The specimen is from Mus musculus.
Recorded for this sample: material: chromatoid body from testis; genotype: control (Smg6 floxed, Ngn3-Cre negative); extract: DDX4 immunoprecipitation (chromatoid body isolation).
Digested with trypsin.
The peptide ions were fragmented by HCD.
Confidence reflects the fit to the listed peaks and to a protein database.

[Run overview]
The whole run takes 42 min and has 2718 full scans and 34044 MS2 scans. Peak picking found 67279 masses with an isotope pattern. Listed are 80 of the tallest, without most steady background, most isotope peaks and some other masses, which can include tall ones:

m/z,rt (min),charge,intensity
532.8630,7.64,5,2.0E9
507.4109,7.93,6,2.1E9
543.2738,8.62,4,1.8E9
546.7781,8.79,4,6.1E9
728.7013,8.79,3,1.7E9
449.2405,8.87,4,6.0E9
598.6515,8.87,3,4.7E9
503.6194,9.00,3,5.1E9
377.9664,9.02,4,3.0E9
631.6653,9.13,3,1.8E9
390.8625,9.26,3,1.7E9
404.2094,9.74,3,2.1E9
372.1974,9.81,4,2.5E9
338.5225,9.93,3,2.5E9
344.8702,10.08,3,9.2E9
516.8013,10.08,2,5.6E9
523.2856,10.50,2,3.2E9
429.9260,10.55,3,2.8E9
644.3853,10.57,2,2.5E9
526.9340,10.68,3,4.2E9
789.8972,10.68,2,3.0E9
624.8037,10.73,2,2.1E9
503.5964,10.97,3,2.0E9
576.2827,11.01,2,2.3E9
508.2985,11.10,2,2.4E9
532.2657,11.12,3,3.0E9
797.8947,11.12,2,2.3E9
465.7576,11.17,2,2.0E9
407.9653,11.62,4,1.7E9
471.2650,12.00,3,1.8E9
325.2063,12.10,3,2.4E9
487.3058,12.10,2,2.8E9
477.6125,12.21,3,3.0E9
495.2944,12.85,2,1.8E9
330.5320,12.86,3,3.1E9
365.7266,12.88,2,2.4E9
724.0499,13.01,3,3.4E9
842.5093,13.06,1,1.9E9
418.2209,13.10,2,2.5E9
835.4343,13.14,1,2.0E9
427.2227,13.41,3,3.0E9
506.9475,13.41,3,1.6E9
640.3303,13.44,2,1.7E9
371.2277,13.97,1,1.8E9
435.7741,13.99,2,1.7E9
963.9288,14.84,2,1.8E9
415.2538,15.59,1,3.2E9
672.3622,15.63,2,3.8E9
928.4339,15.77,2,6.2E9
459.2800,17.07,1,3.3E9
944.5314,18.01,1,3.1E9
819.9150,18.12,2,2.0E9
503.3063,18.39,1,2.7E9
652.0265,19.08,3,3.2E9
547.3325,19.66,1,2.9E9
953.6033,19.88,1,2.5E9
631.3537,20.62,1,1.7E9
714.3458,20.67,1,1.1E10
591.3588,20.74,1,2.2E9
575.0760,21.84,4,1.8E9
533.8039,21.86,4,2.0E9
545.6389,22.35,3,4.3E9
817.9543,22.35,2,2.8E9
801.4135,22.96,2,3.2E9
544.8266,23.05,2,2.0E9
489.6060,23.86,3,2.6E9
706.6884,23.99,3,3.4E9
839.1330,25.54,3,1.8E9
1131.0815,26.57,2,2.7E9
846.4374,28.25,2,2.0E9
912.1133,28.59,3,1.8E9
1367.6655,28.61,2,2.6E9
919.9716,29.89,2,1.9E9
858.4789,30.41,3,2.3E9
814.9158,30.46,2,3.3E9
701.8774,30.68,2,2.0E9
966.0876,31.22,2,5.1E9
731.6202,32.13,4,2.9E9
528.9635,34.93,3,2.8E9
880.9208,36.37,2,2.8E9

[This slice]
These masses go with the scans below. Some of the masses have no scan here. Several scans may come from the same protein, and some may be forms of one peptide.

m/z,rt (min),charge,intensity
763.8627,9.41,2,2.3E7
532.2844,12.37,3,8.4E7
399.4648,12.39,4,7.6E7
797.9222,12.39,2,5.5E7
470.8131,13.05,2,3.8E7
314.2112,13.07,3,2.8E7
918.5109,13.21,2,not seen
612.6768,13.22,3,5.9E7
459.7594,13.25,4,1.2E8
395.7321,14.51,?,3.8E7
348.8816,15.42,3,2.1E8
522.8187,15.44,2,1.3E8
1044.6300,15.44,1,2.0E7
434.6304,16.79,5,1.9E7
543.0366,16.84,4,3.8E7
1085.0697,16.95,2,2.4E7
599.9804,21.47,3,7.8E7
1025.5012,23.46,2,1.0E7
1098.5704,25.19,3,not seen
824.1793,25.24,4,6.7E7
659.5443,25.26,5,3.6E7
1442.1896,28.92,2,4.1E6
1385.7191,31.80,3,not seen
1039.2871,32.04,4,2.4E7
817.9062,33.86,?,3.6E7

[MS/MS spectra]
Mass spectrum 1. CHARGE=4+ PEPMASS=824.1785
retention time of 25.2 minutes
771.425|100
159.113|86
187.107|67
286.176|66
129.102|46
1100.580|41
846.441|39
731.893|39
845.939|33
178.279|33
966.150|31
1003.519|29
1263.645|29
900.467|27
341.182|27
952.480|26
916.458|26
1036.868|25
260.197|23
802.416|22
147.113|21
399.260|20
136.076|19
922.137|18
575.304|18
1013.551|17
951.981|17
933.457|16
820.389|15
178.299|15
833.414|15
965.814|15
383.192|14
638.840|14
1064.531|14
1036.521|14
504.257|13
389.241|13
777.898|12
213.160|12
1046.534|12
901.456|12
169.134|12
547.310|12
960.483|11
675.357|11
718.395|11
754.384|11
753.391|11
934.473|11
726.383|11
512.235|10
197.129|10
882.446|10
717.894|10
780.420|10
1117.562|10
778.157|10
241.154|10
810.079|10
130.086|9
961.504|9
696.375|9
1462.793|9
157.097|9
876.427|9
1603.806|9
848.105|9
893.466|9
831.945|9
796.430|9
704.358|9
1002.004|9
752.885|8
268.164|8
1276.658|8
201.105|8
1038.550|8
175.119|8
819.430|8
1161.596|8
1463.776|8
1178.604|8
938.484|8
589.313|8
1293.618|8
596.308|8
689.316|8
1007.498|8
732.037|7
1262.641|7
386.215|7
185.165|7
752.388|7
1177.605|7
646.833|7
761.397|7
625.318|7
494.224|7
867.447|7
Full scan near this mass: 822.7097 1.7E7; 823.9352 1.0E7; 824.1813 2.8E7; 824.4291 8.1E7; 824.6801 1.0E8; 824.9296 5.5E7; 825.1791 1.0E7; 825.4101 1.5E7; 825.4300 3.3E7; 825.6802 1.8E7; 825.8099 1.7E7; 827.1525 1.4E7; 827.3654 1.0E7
Top hit: SVVLMSHLGRPDGIPMPDKYSLEPVADELK [high]
Explained peaks:
y1-H2O 129.10
y1-NH3 130.09
imm. Y 136.08
y1 147.11
a2 159.11
int PV-CO 169.13
int VL-CO 185.17
b2 187.11
int PV 197.13
int VL 213.16
y2 260.20
b3-H2O 268.16
b3 286.18
int PDK 341.18
int PDGI 383.19
y7^2 386.22
y3 389.24
b4 399.26
int DKYS 494.22
int PVADE 512.24
y5 575.30
int PVADEL 625.32
b12^2 646.83
b13^2 675.36
y12^2 696.38
int PDKYSL 704.36
b14^2 731.89
b20^3 732.04
y27^4 752.89
b7 754.38
y7 771.43
b15^2 780.42
y14^2 802.42
b16^2 845.94
b16^2 M+1 846.44
y8-H2O 882.45
y8 900.47
y16^2 916.46
y25^3 922.14
b18^2 951.98
b18^2 M+1 952.48
y26^3 965.81
y26^3 M+1 966.15
y27^3 1003.52
y9 1013.55
y28^3 1036.52
y10 1100.58
y11 1263.65
b14 1462.79
y14 1603.81

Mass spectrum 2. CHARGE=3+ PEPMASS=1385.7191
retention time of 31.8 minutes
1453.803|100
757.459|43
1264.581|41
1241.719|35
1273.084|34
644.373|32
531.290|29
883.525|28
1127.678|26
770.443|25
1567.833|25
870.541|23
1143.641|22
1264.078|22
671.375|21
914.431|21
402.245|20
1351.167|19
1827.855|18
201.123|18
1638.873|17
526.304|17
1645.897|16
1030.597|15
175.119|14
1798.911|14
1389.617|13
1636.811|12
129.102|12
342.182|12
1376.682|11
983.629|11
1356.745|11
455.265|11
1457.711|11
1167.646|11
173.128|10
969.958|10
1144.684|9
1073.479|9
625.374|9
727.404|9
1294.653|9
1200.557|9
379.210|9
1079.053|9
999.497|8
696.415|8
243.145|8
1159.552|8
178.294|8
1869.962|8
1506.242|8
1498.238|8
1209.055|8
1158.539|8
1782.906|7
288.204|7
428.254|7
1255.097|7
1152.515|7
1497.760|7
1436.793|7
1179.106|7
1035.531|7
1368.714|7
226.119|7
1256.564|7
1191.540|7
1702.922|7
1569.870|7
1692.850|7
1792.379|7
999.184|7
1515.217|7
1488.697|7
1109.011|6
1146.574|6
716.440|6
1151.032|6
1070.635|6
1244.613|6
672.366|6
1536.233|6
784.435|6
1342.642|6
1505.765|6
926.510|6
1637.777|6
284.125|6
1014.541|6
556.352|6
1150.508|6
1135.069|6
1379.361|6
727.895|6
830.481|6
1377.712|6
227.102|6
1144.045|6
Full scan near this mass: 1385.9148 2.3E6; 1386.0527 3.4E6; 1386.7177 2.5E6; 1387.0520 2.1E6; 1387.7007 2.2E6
Top hit: SLLNKDVIFLKDC[Carbamidomethyl]VGPEVEQAC[Carbamidomethyl]ANPDNGSIILLENLR with an M+1 precursor [high]
Explained peaks:
a2 173.13
y1 175.12
b2 201.12
int PE 227.10
int NK 243.15
int GPE 284.13
y2 288.20
y3 402.25
b4 428.25
y4 531.29
b5 556.35
y5 644.37
b6 671.38
y13^2 727.40
y6 757.46
b7 770.44
y14^2 784.44
y7 870.54
b8 883.53
y8 983.63
y18^2 999.50
b18^2 1014.54
b9 1030.60
b19^2 1079.05
y10 1127.68
y11 1241.72
b24-NH3^2 1342.64
b24^2 1351.17
y12 1356.75
precursor-H2O^3 1379.36
y13-NH3 1436.79
y13 1453.80
y27^2 1506.24
y14 1567.83
y15 1638.87
b14 1645.90
y30^2 1692.85
b15 1702.92
y16 1798.91
y17 1869.96

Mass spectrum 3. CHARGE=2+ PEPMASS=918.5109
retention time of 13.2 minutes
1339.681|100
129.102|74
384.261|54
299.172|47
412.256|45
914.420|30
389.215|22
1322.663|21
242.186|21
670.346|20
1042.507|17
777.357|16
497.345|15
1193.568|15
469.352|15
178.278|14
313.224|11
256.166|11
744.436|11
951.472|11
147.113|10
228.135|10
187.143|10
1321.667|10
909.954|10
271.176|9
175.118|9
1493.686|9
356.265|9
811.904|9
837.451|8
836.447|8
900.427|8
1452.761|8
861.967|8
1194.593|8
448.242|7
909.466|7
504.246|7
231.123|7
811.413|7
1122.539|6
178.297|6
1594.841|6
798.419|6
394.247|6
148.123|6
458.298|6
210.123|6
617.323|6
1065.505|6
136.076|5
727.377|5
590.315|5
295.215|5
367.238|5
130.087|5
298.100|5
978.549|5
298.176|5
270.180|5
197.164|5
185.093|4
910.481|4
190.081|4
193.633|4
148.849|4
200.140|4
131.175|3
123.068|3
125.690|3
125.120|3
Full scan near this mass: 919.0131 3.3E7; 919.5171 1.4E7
Top hit: IKAAIPSIKHC[Carbamidomethyl]LDNGAK [high]
Explained peaks:
y1-H2O 129.10
y1-NH3 130.09
y1 147.11
int PS 185.09
y2-H2O 200.14
b2 242.19
int AAI 256.17
int KAA 271.18
b3-H2O 295.22
int IPS 298.18
b3 313.22
a4 356.27
b4-NH3 367.24
b4 384.26
y4 389.22
a5 469.35
b5 497.35
y5 504.25
y6 617.32
y12^2 670.35
y7 777.36
b16-H2O^2 836.45
y16^2 861.97
y8 914.42
y9 1042.51
y12-H2O 1321.67
y12-NH3 1322.66
y12 1339.68
y13 1452.76
y15 1594.84

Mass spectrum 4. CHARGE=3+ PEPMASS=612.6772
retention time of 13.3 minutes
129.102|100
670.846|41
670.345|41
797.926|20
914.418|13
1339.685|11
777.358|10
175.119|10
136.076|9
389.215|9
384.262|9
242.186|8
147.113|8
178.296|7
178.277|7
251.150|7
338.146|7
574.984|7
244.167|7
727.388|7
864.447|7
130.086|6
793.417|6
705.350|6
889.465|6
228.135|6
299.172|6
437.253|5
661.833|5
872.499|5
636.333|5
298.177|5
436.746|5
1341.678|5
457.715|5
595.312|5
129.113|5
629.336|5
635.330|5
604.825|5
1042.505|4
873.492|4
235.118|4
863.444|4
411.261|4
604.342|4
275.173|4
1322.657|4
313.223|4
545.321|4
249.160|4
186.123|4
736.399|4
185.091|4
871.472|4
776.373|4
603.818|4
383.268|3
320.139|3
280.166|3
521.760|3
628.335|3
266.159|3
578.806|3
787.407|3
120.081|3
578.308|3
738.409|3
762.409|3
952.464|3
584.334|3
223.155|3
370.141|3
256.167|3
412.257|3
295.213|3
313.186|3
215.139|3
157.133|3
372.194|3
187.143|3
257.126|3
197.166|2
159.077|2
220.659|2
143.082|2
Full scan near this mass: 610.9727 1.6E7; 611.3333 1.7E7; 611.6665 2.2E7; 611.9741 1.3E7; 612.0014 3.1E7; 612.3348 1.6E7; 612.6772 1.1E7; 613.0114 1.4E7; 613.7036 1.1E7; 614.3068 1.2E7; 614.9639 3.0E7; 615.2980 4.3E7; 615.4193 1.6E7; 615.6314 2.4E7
The same neutral mass as scan 3, in a different charge state and at about the same time. Shared peaks include that scan's b4, y1, y4, y7, y8, y9, y12 and y12^2.
Top hit: IKAAIPSIKHC[Carbamidomethyl]LDNGAK [high]
Explained peaks:
y1-H2O 129.10
y1-NH3 130.09
y1 147.11
b2 242.19
int AAI 256.17
y3 275.17
int IPS-H2O 280.17
b3-H2O 295.21
int IPS 298.18
b3 313.22
y4-NH3 372.19
b4 384.26
y4 389.22
int IPSI 411.26
y8^2 457.72
y9^2 521.76
y16^3 574.98
y10^2 578.31
y10^2 M+1 578.81
y12-NH3^2 661.83
y12^2 670.35
y12^2 M+1 670.85
y14^2 762.41
y7 777.36
y15^2 797.93
y8 914.42
y9 1042.51
y12-NH3 1322.66
y12 1339.69

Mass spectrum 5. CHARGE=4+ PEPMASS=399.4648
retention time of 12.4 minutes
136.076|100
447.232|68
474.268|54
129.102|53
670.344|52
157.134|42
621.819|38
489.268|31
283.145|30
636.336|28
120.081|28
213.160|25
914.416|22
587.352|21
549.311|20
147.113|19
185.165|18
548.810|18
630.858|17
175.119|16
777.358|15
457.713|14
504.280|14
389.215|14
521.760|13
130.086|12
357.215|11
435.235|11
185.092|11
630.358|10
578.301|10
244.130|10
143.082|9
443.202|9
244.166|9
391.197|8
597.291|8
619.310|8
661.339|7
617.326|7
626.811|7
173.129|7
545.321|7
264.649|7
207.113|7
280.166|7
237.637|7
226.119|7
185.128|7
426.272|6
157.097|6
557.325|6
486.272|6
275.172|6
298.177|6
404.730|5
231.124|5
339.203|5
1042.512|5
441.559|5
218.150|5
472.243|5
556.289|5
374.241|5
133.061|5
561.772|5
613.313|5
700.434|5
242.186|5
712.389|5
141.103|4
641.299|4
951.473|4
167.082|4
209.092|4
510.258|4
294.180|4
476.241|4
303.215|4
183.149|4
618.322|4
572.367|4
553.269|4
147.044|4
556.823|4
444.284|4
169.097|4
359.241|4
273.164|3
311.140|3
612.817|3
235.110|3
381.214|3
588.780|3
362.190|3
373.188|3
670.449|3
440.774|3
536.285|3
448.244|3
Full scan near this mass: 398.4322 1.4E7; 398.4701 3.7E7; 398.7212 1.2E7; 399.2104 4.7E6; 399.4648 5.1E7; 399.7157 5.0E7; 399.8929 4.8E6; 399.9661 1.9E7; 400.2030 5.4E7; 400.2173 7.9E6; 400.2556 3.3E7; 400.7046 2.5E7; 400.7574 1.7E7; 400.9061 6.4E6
Against scan 3, the neutral mass is about 241.18 Da lighter. Shared peaks include scan 3's y1, y4, y6, y7, y8, y9 and y12^2. Shifted by that mass: that scan's b4 to 143.08 (b2 here).
Top hit: AAIPSIKHC[Carbamidomethyl]LDNGAK [high]
Explained peaks:
y1-H2O 129.10
y1-NH3 130.09
b2 143.08
y1 147.11
y2 218.15
y3 275.17
int IPS-H2O 280.17
int IPS 298.18
y4 389.22
int PSIK 426.27
y12^3 447.23
y8^2 457.71
y9^2 521.76
y10^2 578.30
y11-H2O^2 612.82
y11-H2O^2 M+1 613.31
y6 617.33
y11^2 621.82
y12-H2O^2 661.34
y12^2 670.34
y7 777.36
y8 914.42
y9 1042.51

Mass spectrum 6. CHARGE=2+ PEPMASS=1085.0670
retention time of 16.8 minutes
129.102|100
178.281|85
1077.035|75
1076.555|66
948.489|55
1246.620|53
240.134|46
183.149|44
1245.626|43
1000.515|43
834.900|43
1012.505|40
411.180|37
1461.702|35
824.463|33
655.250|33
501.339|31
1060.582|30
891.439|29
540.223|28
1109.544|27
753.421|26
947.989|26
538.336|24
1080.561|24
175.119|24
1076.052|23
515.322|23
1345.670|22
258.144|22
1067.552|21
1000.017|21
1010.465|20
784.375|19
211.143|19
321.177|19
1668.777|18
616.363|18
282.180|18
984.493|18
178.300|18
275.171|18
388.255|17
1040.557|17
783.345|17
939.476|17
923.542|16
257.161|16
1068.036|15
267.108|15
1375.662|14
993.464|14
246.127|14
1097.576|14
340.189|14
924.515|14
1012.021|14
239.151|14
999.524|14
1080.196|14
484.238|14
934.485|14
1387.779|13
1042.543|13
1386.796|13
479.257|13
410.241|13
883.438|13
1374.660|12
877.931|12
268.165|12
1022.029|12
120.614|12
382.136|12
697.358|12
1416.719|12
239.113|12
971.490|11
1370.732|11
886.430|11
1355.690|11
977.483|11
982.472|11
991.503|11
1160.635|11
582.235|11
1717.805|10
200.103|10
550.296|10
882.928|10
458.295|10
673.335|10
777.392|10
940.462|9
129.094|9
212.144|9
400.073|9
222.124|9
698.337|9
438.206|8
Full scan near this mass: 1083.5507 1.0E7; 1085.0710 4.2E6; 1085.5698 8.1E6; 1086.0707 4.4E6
Top hit: C[Carbamidomethyl]LHEDKNLVHVAHDLIQK [high]
Explained peaks:
y1-H2O 129.10
a2 246.13
y2-H2O 257.16
y2-NH3 258.14
y2 275.17
int HED 382.14
y3 388.26
b3 411.18
y4 501.34
b4 540.22
y5 616.36
b5 655.25
b11^2 673.34
y6 753.42
b13^2 777.39
b6 783.35
y7 824.46
b14^2 834.90
b15-NH3^2 882.93
b15^2 891.44
y8 923.54
b16-NH3^2 939.48
b16^2 947.99
y16^2 948.49
a8 982.47
b8-NH3 993.46
b8 1010.47
b17^2 1012.02
y9 1060.58
precursor-H2O^2 1076.05
precursor-NH3^2 1076.56
b9 1109.54
b10 1246.62
b11 1345.67
y12 1386.80
b12 1416.72
b14 1668.78

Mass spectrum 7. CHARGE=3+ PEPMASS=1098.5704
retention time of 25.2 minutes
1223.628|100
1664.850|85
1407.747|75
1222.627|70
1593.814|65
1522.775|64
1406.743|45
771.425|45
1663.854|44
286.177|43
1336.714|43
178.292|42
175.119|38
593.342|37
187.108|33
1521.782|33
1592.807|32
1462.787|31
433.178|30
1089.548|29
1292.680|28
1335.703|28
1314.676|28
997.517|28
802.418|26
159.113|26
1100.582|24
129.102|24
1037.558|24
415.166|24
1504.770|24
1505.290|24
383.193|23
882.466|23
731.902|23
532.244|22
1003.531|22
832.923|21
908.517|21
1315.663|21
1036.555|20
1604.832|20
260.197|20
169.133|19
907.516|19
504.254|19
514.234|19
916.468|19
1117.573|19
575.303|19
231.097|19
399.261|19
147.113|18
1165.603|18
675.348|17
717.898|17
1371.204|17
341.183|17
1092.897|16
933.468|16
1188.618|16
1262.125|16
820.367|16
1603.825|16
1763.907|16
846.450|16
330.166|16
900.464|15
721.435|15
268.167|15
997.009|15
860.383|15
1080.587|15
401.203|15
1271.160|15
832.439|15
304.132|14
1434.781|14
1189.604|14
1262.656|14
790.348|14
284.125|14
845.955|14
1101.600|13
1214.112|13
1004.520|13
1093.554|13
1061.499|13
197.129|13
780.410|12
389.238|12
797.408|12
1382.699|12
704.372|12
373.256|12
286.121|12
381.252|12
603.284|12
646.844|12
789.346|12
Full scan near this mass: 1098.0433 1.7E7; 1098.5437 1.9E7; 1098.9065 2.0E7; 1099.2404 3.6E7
The same neutral mass as scan 1, at another charge and at about the same time. The peaks in common include that scan's y3, y5, y7, y8, y10, y14, y14^2 and y16^2.
Top hit: SVVLMSHLGRPDGIPMPDKYSLEPVADELK [high]
Explained peaks:
y1-H2O 129.10
y1 147.11
a2 159.11
b2 187.11
y2 260.20
b3-H2O 268.17
b3 286.18
int SLE 330.17
int PDK 341.18
b4-H2O 381.25
int PDGI 383.19
y3 389.24
b4 399.26
y5 575.30
b12^2 646.84
b13^2 675.35
b14^2 731.90
y7 771.43
b15^2 780.41
y14^2 802.42
b16^2 845.96
b16^2 M+1 846.45
y8-H2O 882.47
y8 900.46
y16^2 916.47
b10 1080.59
precursor-NH3^3 1092.90
y10 1100.58
b22-H2O^2 1188.62
y22^2 1214.11
b23^2 1262.13
b12 1292.68
y25^2 1382.70
a14 1434.78
b14 1462.79
y27^2 1504.77
y14 1603.83
y14 M+1 1604.83
Probably co-isolated: MATEVAADALGEEWKGYVVR (2+), giving y1 175.12, b3 304.13, y3 373.26, b4 433.18, b5 532.24, y5 593.34, b6 603.28, y6 721.44, b8 789.35, b9 860.38, y7 907.52, y8 1036.56, y9 1165.60, y10 1222.63, y11 1335.70, y12 1406.74, y14 1592.81, y15 1663.85

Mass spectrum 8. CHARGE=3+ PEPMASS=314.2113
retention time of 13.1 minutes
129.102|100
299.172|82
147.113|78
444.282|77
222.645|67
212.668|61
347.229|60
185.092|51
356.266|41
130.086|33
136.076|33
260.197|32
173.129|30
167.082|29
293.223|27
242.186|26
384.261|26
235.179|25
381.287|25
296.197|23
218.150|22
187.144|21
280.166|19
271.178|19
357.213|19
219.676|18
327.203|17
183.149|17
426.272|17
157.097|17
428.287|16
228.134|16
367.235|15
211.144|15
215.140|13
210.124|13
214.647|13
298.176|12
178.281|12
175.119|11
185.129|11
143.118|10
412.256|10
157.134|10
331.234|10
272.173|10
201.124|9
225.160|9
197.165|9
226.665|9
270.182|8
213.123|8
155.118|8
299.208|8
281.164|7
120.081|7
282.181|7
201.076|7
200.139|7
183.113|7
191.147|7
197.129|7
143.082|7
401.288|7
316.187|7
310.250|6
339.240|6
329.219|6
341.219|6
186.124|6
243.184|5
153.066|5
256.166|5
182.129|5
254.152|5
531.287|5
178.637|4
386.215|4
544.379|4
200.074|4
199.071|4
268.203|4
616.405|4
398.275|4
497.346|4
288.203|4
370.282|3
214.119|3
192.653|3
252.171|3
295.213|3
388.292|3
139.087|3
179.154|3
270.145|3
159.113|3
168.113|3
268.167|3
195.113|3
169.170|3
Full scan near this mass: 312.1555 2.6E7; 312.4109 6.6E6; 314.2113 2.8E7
Relative to scan 3, the neutral mass is about 895.40 Da lighter. The peaks in common include that scan's b2, b4, b5 and y1. Moved by the same mass, divided by the ion's charge: that scan's y12 to 444.28 (y4 here), y12^2 to 222.65 (y4^2 here).
Top hit: IKAAIPSIK [high]
Explained peaks:
y1-H2O 129.10
y1-NH3 130.09
y1 147.11
y4^2 222.65
b2-NH3 225.16
b2 242.19
int AAI 256.17
y2 260.20
y5-H2O^2 270.18
int KAA 271.18
int IPS-H2O 280.17
int AIP 282.18
b3-H2O 295.21
b3-NH3 296.20
int IPS 298.18
y3-H2O 329.22
b7^2 341.22
y3 347.23
a4 356.27
b4-NH3 367.24
b4 384.26
y4-H2O 426.27
y4 444.28
b5 497.35

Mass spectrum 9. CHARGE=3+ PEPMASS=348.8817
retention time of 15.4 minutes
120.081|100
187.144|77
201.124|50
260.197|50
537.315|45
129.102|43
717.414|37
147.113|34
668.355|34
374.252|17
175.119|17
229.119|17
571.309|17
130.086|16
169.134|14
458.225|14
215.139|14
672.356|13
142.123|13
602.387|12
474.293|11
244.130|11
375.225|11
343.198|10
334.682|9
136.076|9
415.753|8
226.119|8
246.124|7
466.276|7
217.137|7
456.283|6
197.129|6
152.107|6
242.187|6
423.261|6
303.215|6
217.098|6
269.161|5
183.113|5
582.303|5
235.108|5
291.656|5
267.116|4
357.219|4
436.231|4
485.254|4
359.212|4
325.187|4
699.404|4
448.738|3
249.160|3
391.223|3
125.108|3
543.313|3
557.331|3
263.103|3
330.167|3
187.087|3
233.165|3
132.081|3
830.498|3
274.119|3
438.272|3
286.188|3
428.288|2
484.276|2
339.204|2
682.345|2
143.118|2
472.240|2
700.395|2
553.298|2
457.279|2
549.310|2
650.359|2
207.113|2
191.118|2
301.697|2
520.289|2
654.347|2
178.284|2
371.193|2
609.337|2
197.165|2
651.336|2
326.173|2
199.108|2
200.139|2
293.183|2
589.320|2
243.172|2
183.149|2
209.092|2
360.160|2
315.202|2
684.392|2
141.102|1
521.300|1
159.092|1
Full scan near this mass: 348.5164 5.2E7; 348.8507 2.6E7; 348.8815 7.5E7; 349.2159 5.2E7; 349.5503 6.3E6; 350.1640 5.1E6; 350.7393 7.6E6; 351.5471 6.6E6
Top hit: LTLDKVDLK [high]
Explained peaks:
y1-H2O 129.10
y1-NH3 130.09
y1 147.11
a2 187.14
b2-H2O 197.13
b2 215.14
y2-H2O 242.19
y2-NH3 243.17
y2 260.20
y5-NH3^2 293.18
y5^2 301.70
int TLD 330.17
int DKV 343.20
y6^2 359.21
y3 375.23
y7^2 415.75
y4-H2O 456.28
int DKVD 458.23
y8^2 466.28
y4 474.29
y5 602.39
y6-H2O 699.40
y6-NH3 700.40
y6 717.41
y7 830.50

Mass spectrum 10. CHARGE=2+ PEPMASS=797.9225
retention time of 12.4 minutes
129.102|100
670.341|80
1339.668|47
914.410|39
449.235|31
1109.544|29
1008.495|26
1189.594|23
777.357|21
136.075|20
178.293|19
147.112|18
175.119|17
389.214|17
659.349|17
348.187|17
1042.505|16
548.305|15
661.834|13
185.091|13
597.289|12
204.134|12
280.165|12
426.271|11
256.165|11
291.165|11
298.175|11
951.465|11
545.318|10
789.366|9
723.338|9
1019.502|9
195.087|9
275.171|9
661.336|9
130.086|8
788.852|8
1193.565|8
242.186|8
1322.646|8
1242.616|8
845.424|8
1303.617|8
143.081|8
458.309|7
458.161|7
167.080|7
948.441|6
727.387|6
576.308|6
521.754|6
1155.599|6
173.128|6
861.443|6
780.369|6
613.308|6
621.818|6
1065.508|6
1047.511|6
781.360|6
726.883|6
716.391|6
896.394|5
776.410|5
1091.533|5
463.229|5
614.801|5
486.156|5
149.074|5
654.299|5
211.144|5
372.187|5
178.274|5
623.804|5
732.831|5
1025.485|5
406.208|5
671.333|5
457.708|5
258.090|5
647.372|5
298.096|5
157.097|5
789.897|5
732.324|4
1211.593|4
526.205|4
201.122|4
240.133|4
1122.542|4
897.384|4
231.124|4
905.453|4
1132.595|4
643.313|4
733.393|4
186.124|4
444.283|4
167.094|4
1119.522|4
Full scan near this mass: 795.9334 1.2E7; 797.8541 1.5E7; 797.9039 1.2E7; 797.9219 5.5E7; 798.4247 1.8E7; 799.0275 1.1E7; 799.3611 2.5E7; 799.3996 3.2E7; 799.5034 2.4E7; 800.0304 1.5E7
The same neutral mass as scan 5, in a different charge state and at about the same time. The peaks in common include scan 5's y4, y7, y8, y8^2, y9, y9^2, y11^2 and y12^2.
Top hit: AAIPSIKHC[Carbamidomethyl]LDNGAK [high]
Explained peaks:
y1-H2O 129.10
y1-NH3 130.09
b2 143.08
y1 147.11
y2-NH3 201.12
b3 256.17
y3 275.17
int IPS-H2O 280.17
int IPS 298.18
y4-NH3 372.19
y4 389.21
int PSIK 426.27
y8^2 457.71
y9^2 521.75
int HC[Carbamidomethyl]LD 526.21
y11-NH3^2 613.31
y11^2 621.82
y12-H2O^2 661.34
y12-NH3^2 661.83
y12^2 670.34
y13^2 726.88
y13^2 M+1 727.39
y7 777.36
y8-H2O 896.39
y8-NH3 897.38
y8 914.41
y9-NH3 1025.49
y9 1042.51
y10 1155.60
b11-NH3 1189.59
y11 1242.62
y12-NH3 1322.65
y12 1339.67
Probably co-isolated: GGYKGLNEEVVTGSGK (2+), giving y2 204.13, y3 291.17, y4 348.19, b4 406.21, y5 449.24, b5 463.23, y6 548.31, y7 647.37, y8 776.41, y9 905.45, b9 948.44, y10 1019.50, b10 1047.51

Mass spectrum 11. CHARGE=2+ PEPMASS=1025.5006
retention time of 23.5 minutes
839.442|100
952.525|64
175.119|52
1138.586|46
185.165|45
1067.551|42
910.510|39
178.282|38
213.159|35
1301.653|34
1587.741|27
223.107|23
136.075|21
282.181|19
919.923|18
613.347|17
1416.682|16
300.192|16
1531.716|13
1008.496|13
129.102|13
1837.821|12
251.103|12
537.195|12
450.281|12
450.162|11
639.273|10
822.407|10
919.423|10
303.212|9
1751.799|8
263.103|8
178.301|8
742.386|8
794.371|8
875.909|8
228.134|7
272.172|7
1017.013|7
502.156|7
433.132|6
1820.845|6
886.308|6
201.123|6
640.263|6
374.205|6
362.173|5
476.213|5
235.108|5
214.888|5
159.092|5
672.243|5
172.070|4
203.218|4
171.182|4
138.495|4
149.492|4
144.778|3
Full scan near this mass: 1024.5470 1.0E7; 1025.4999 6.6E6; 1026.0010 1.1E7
Top hit: VISYGNDYADLPEYFKR [high]
Explained peaks:
imm. Y 136.08
int GN 172.07
y1 175.12
a2 185.17
int IS 201.12
b2 213.16
int SY-CO 223.11
int YA 235.11
int SY 251.10
b3-H2O 282.18
b3 300.19
y2 303.21
int YGND 450.16
y3 450.28
y4 613.35
y5 742.39
y13^2 794.37
y6-NH3 822.41
y6 839.44
y14^2 875.91
y15^2 919.42
y15^2 M+1 919.92
y7 952.53
y8 1067.55
y9 1138.59
y10 1301.65
y11 1416.68
y13 1587.74
y15 1837.82

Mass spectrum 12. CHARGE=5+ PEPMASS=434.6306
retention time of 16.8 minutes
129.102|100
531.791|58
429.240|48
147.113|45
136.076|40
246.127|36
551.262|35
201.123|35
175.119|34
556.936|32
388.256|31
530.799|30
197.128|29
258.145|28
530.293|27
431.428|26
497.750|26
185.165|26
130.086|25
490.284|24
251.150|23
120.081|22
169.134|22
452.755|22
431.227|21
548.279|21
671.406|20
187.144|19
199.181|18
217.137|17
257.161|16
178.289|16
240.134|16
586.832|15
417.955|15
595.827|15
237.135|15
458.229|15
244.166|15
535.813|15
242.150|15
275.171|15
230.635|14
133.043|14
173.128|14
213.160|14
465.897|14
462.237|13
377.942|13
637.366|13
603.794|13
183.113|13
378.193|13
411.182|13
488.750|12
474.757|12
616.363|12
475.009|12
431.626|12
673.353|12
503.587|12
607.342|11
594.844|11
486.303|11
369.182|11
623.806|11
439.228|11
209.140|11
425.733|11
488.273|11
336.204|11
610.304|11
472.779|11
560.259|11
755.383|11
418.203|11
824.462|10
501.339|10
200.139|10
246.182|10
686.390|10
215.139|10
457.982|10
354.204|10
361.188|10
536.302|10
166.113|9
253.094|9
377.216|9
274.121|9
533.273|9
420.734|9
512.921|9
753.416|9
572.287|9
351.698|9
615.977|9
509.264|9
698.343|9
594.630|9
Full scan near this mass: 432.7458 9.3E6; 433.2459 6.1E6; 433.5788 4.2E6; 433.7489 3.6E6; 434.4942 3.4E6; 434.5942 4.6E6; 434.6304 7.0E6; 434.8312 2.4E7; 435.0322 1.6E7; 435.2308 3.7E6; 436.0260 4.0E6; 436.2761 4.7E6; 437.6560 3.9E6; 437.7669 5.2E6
Same neutral mass as scan 6, in a different charge state and at about the same time. The peaks in common include scan 6's b3, y2, y3, y4, y5 and y7.
Top hit: C[Carbamidomethyl]LHEDKNLVHVAHDLIQK [high]
Explained peaks:
y1-H2O 129.10
y1-NH3 130.09
a1 133.04
y1 147.11
a2 246.13
y2-H2O 257.16
y2-NH3 258.15
b2 274.12
y2 275.17
int VHV 336.20
y9^3 354.20
y6^2 377.22
y3 388.26
b3 411.18
precursor-NH3^5 431.23
precursor-NH3^5 M+1 431.43
precursor-NH3^5 M+2 431.63
y4 501.34
y9^2 530.80
b14^3 556.94
b15^3 594.63
y5 616.36
b10^2 623.81
y7 824.46

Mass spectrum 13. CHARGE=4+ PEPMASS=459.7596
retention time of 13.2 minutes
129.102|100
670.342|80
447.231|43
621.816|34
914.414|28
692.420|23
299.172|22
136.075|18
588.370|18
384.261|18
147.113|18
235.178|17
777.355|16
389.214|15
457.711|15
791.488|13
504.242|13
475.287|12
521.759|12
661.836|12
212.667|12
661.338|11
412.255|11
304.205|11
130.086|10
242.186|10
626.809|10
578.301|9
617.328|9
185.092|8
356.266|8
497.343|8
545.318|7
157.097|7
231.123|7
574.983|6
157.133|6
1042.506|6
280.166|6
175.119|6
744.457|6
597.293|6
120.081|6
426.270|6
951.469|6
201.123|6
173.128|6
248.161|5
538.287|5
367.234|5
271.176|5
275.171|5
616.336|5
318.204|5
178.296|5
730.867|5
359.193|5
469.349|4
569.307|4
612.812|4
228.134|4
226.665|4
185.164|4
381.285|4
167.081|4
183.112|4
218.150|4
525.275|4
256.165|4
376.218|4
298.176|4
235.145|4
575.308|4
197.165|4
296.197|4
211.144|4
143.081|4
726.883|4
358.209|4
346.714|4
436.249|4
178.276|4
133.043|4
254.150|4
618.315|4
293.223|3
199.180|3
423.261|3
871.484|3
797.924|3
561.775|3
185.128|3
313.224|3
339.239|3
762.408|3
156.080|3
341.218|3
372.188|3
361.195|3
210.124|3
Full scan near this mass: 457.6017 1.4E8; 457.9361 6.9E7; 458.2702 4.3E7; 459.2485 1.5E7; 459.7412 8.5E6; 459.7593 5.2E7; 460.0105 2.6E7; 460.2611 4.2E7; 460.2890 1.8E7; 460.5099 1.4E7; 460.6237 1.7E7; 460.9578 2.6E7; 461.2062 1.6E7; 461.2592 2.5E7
Same neutral mass as scan 4, at another charge and at about the same time. The peaks in common include scan 4's y8^2, y9, y9^2, y10^2, y12^2, y14^2, y15^2 and y16^3.
Top hit: IKAAIPSIKHC[Carbamidomethyl]LDNGAK [high]
Explained peaks:
y1-H2O 129.10
y1-NH3 130.09
imm. C(cam) 133.04
int AA 143.08
y1 147.11
int PS-CO 157.10
int AI-CO 157.13
int PS-H2O 167.08
int PS 185.09
int AI 185.13
y2-NH3 201.12
int IP 211.14
y2 218.15
b2 242.19
int AAI 256.17
int KAA 271.18
y3 275.17
int IPS-H2O 280.17
b3-NH3 296.20
int IPS 298.18
b3 313.22
b7^2 341.22
a4 356.27
b4-NH3 367.23
y4-NH3 372.19
b4 384.26
y4 389.21
int PSIK 426.27
y12^3 447.23
y8^2 457.71
a5 469.35
b5 497.34
y5 504.24
y9^2 521.76
y16^3 574.98
y10^2 578.30
y11-H2O^2 612.81
y6 617.33
y11^2 621.82
y12-H2O^2 661.34
y12-NH3^2 661.84
y12^2 670.34
y13^2 726.88
y14^2 762.41
y7 777.36
y15^2 797.92
y8 914.41
y9 1042.51

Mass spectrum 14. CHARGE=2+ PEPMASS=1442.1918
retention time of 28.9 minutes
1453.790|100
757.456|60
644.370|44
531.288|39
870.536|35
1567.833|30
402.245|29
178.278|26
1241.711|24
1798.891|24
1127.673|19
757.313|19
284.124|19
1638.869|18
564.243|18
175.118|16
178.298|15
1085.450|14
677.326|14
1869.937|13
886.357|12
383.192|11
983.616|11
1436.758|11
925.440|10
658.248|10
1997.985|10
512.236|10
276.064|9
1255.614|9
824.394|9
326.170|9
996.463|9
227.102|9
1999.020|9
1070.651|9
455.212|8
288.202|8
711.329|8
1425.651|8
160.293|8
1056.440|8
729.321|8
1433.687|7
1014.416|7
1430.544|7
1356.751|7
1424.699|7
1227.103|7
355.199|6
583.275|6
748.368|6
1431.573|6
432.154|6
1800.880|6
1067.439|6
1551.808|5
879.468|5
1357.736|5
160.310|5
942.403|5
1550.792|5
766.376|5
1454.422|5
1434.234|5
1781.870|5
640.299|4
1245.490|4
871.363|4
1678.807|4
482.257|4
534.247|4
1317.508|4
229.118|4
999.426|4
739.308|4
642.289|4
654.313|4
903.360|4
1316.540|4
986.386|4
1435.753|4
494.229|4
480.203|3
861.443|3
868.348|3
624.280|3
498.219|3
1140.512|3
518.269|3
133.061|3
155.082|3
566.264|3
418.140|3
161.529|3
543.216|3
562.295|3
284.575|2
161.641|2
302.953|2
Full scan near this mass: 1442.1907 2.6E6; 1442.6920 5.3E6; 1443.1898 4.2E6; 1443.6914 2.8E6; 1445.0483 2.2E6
Top hit: DC[Carbamidomethyl]VGPEVEQAC[Carbamidomethyl]ANPDNGSIILLENLR [high]
Explained peaks:
int GP 155.08
y1 175.12
int PE 227.10
int EV 229.12
b2 276.06
int GPE 284.12
y2 288.20
int PEV 326.17
int VGPE 383.19
y3 402.25
b4 432.15
int PEVE 455.21
y4 531.29
y5 644.37
b6 658.25
a7 729.32
b7-H2O 739.31
b7 757.31
y6 757.46
b8-H2O 868.35
y7 870.54
b8 886.36
y8 983.62
b9 1014.42
b10-H2O 1067.44
y9 1070.65
b10 1085.45
y10 1127.67
y11 1241.71
b11 1245.49
y12 1356.75
b13 1430.54
precursor-NH3^2 1433.69
y13-NH3 1436.76
y13 1453.79
y14-NH3 1550.79
y14-NH3 M+1 1551.81
y14 1567.83
y15 1638.87
y16-NH3 1781.87
y16 1798.89
y17 1869.94
y18 1997.99

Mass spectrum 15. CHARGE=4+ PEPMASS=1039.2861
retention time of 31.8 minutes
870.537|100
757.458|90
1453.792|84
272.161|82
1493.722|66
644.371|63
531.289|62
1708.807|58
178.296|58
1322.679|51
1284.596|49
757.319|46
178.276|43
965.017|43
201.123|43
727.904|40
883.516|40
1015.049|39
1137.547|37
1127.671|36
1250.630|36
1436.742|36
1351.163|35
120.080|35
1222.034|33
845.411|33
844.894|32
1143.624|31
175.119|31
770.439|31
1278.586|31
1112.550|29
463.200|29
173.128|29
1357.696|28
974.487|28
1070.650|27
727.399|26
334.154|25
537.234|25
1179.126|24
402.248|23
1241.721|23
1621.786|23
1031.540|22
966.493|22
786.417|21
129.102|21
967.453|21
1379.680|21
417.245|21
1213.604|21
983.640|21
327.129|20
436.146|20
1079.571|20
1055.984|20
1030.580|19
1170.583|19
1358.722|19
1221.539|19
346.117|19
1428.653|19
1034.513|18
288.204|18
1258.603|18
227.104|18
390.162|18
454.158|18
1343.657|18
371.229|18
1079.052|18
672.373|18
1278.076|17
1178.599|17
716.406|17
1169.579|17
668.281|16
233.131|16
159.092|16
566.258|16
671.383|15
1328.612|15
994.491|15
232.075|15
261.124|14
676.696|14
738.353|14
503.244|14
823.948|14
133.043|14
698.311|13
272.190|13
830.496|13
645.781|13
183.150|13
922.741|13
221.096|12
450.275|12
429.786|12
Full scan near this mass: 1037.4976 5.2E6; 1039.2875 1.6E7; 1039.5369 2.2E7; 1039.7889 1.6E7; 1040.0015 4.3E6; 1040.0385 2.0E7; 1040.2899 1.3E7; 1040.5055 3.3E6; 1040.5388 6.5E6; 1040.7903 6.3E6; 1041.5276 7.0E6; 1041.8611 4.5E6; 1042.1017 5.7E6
Relative to scan 14, this peptide measures about 1270.75 Da heavier. Shared peaks include scan 14's y4, y5, y6, y7, y9, y10, y11 and y13.
Top hit: SLLNKDVIFLKDC[Carbamidomethyl]VGPEVEQAC[Carbamidomethyl]ANPDNGSIILLENLR [high]
Explained peaks:
imm. F 120.08
imm. C(cam) 133.04
a2 173.13
y1 175.12
b2 201.12
y2 288.20
int NPD 327.13
int C[Carbamidomethyl]AN 346.12
int GSII 371.23
y3 402.25
y4 531.29
y5 644.37
b6 671.38
b18^3 676.70
y13^2 727.40
y13^2 M+1 727.90
y6 757.46
b7 770.44
y7 870.54
b8 883.52
b17^2 965.02
y8 983.64
b9 1030.58
y9 1070.65
b19^2 1079.05
y10 1127.67
y21-NH3^2 1169.58
b21^2 1178.60
y11 1241.72
b24^2 1351.16
y13 1453.79

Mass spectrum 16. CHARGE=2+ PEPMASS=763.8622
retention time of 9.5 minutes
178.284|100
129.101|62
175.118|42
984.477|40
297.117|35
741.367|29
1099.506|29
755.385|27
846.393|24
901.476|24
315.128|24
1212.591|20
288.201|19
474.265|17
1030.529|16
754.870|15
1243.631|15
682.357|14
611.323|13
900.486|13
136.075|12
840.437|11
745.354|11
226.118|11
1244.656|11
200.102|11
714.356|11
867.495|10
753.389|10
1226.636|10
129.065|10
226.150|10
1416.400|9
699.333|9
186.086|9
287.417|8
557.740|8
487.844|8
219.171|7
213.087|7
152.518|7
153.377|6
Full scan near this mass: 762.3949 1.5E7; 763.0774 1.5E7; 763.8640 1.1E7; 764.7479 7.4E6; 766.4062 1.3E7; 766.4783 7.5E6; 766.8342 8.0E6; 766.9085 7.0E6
Top hit: EGQLN[Deamidated]GSSAAHGEIR [high]
Explained peaks:
y1 175.12
y2 288.20
b3-H2O 297.12
b3 315.13
y4 474.27
y5 611.32
y6 682.36
y14^2 699.33
y7 753.39
y10 984.48
y11 1099.51
y12 1212.59

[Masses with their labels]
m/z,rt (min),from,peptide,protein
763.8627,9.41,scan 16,EGQLN[Deamidated]GSSAAHGEIR,Fam118b
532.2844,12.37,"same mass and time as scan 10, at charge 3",AAIPSIKHC[Carbamidomethyl]LDNGAK,Pgk2
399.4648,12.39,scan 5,AAIPSIKHC[Carbamidomethyl]LDNGAK,Pgk2
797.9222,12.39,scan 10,AAIPSIKHC[Carbamidomethyl]LDNGAK,Pgk2
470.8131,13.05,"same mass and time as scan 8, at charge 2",IKAAIPSIK,Pgk2
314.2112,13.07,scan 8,IKAAIPSIK,Pgk2
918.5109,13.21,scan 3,IKAAIPSIKHC[Carbamidomethyl]LDNGAK,Pgk2
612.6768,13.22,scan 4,IKAAIPSIKHC[Carbamidomethyl]LDNGAK,Pgk2
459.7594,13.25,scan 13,IKAAIPSIKHC[Carbamidomethyl]LDNGAK,Pgk2
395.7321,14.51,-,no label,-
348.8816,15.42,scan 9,LTLDKVDLK,Pgk2
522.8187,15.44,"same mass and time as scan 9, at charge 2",LTLDKVDLK,Pgk2
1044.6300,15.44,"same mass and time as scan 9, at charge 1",LTLDKVDLK,Pgk2
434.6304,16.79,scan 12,C[Carbamidomethyl]LHEDKNLVHVAHDLIQK,Fam118b
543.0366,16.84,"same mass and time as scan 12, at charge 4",C[Carbamidomethyl]LHEDKNLVHVAHDLIQK,Fam118b
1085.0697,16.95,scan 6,C[Carbamidomethyl]LHEDKNLVHVAHDLIQK,Fam118b
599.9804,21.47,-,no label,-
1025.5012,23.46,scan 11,VISYGNDYADLPEYFKR,Fam118b
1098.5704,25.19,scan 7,SVVLMSHLGRPDGIPMPDKYSLEPVADELK,Pgk2
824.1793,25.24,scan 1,SVVLMSHLGRPDGIPMPDKYSLEPVADELK,Pgk2
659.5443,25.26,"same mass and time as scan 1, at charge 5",SVVLMSHLGRPDGIPMPDKYSLEPVADELK,Pgk2
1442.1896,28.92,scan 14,DC[Carbamidomethyl]VGPEVEQAC[Carbamidomethyl]ANPDNGSIILLENLR,Pgk2
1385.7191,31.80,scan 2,SLLNKDVIFLKDC[Carbamidomethyl]VGPEVEQAC[Carbamidomethyl]ANPDNGSIILLENLR with an M+1 precursor,Pgk2
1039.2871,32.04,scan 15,SLLNKDVIFLKDC[Carbamidomethyl]VGPEVEQAC[Carbamidomethyl]ANPDNGSIILLENLR,Pgk2
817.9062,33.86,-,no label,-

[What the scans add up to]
- Scans 1, 2, 3, 4, 5, 7, 8, 9, 10, 13, 14 and 15: 7 peptides of Phosphoglycerate kinase 2 (Pgk2, P09041). These scans cover residues 7-15 and 40-123 of its 417 residues.
- Scans 6, 11, 12 and 16: 3 peptides of Protein FAM118B (Fam118b, Q8C569). These scans cover residues 93-110, 300-316 and 333-347 of its 351 residues.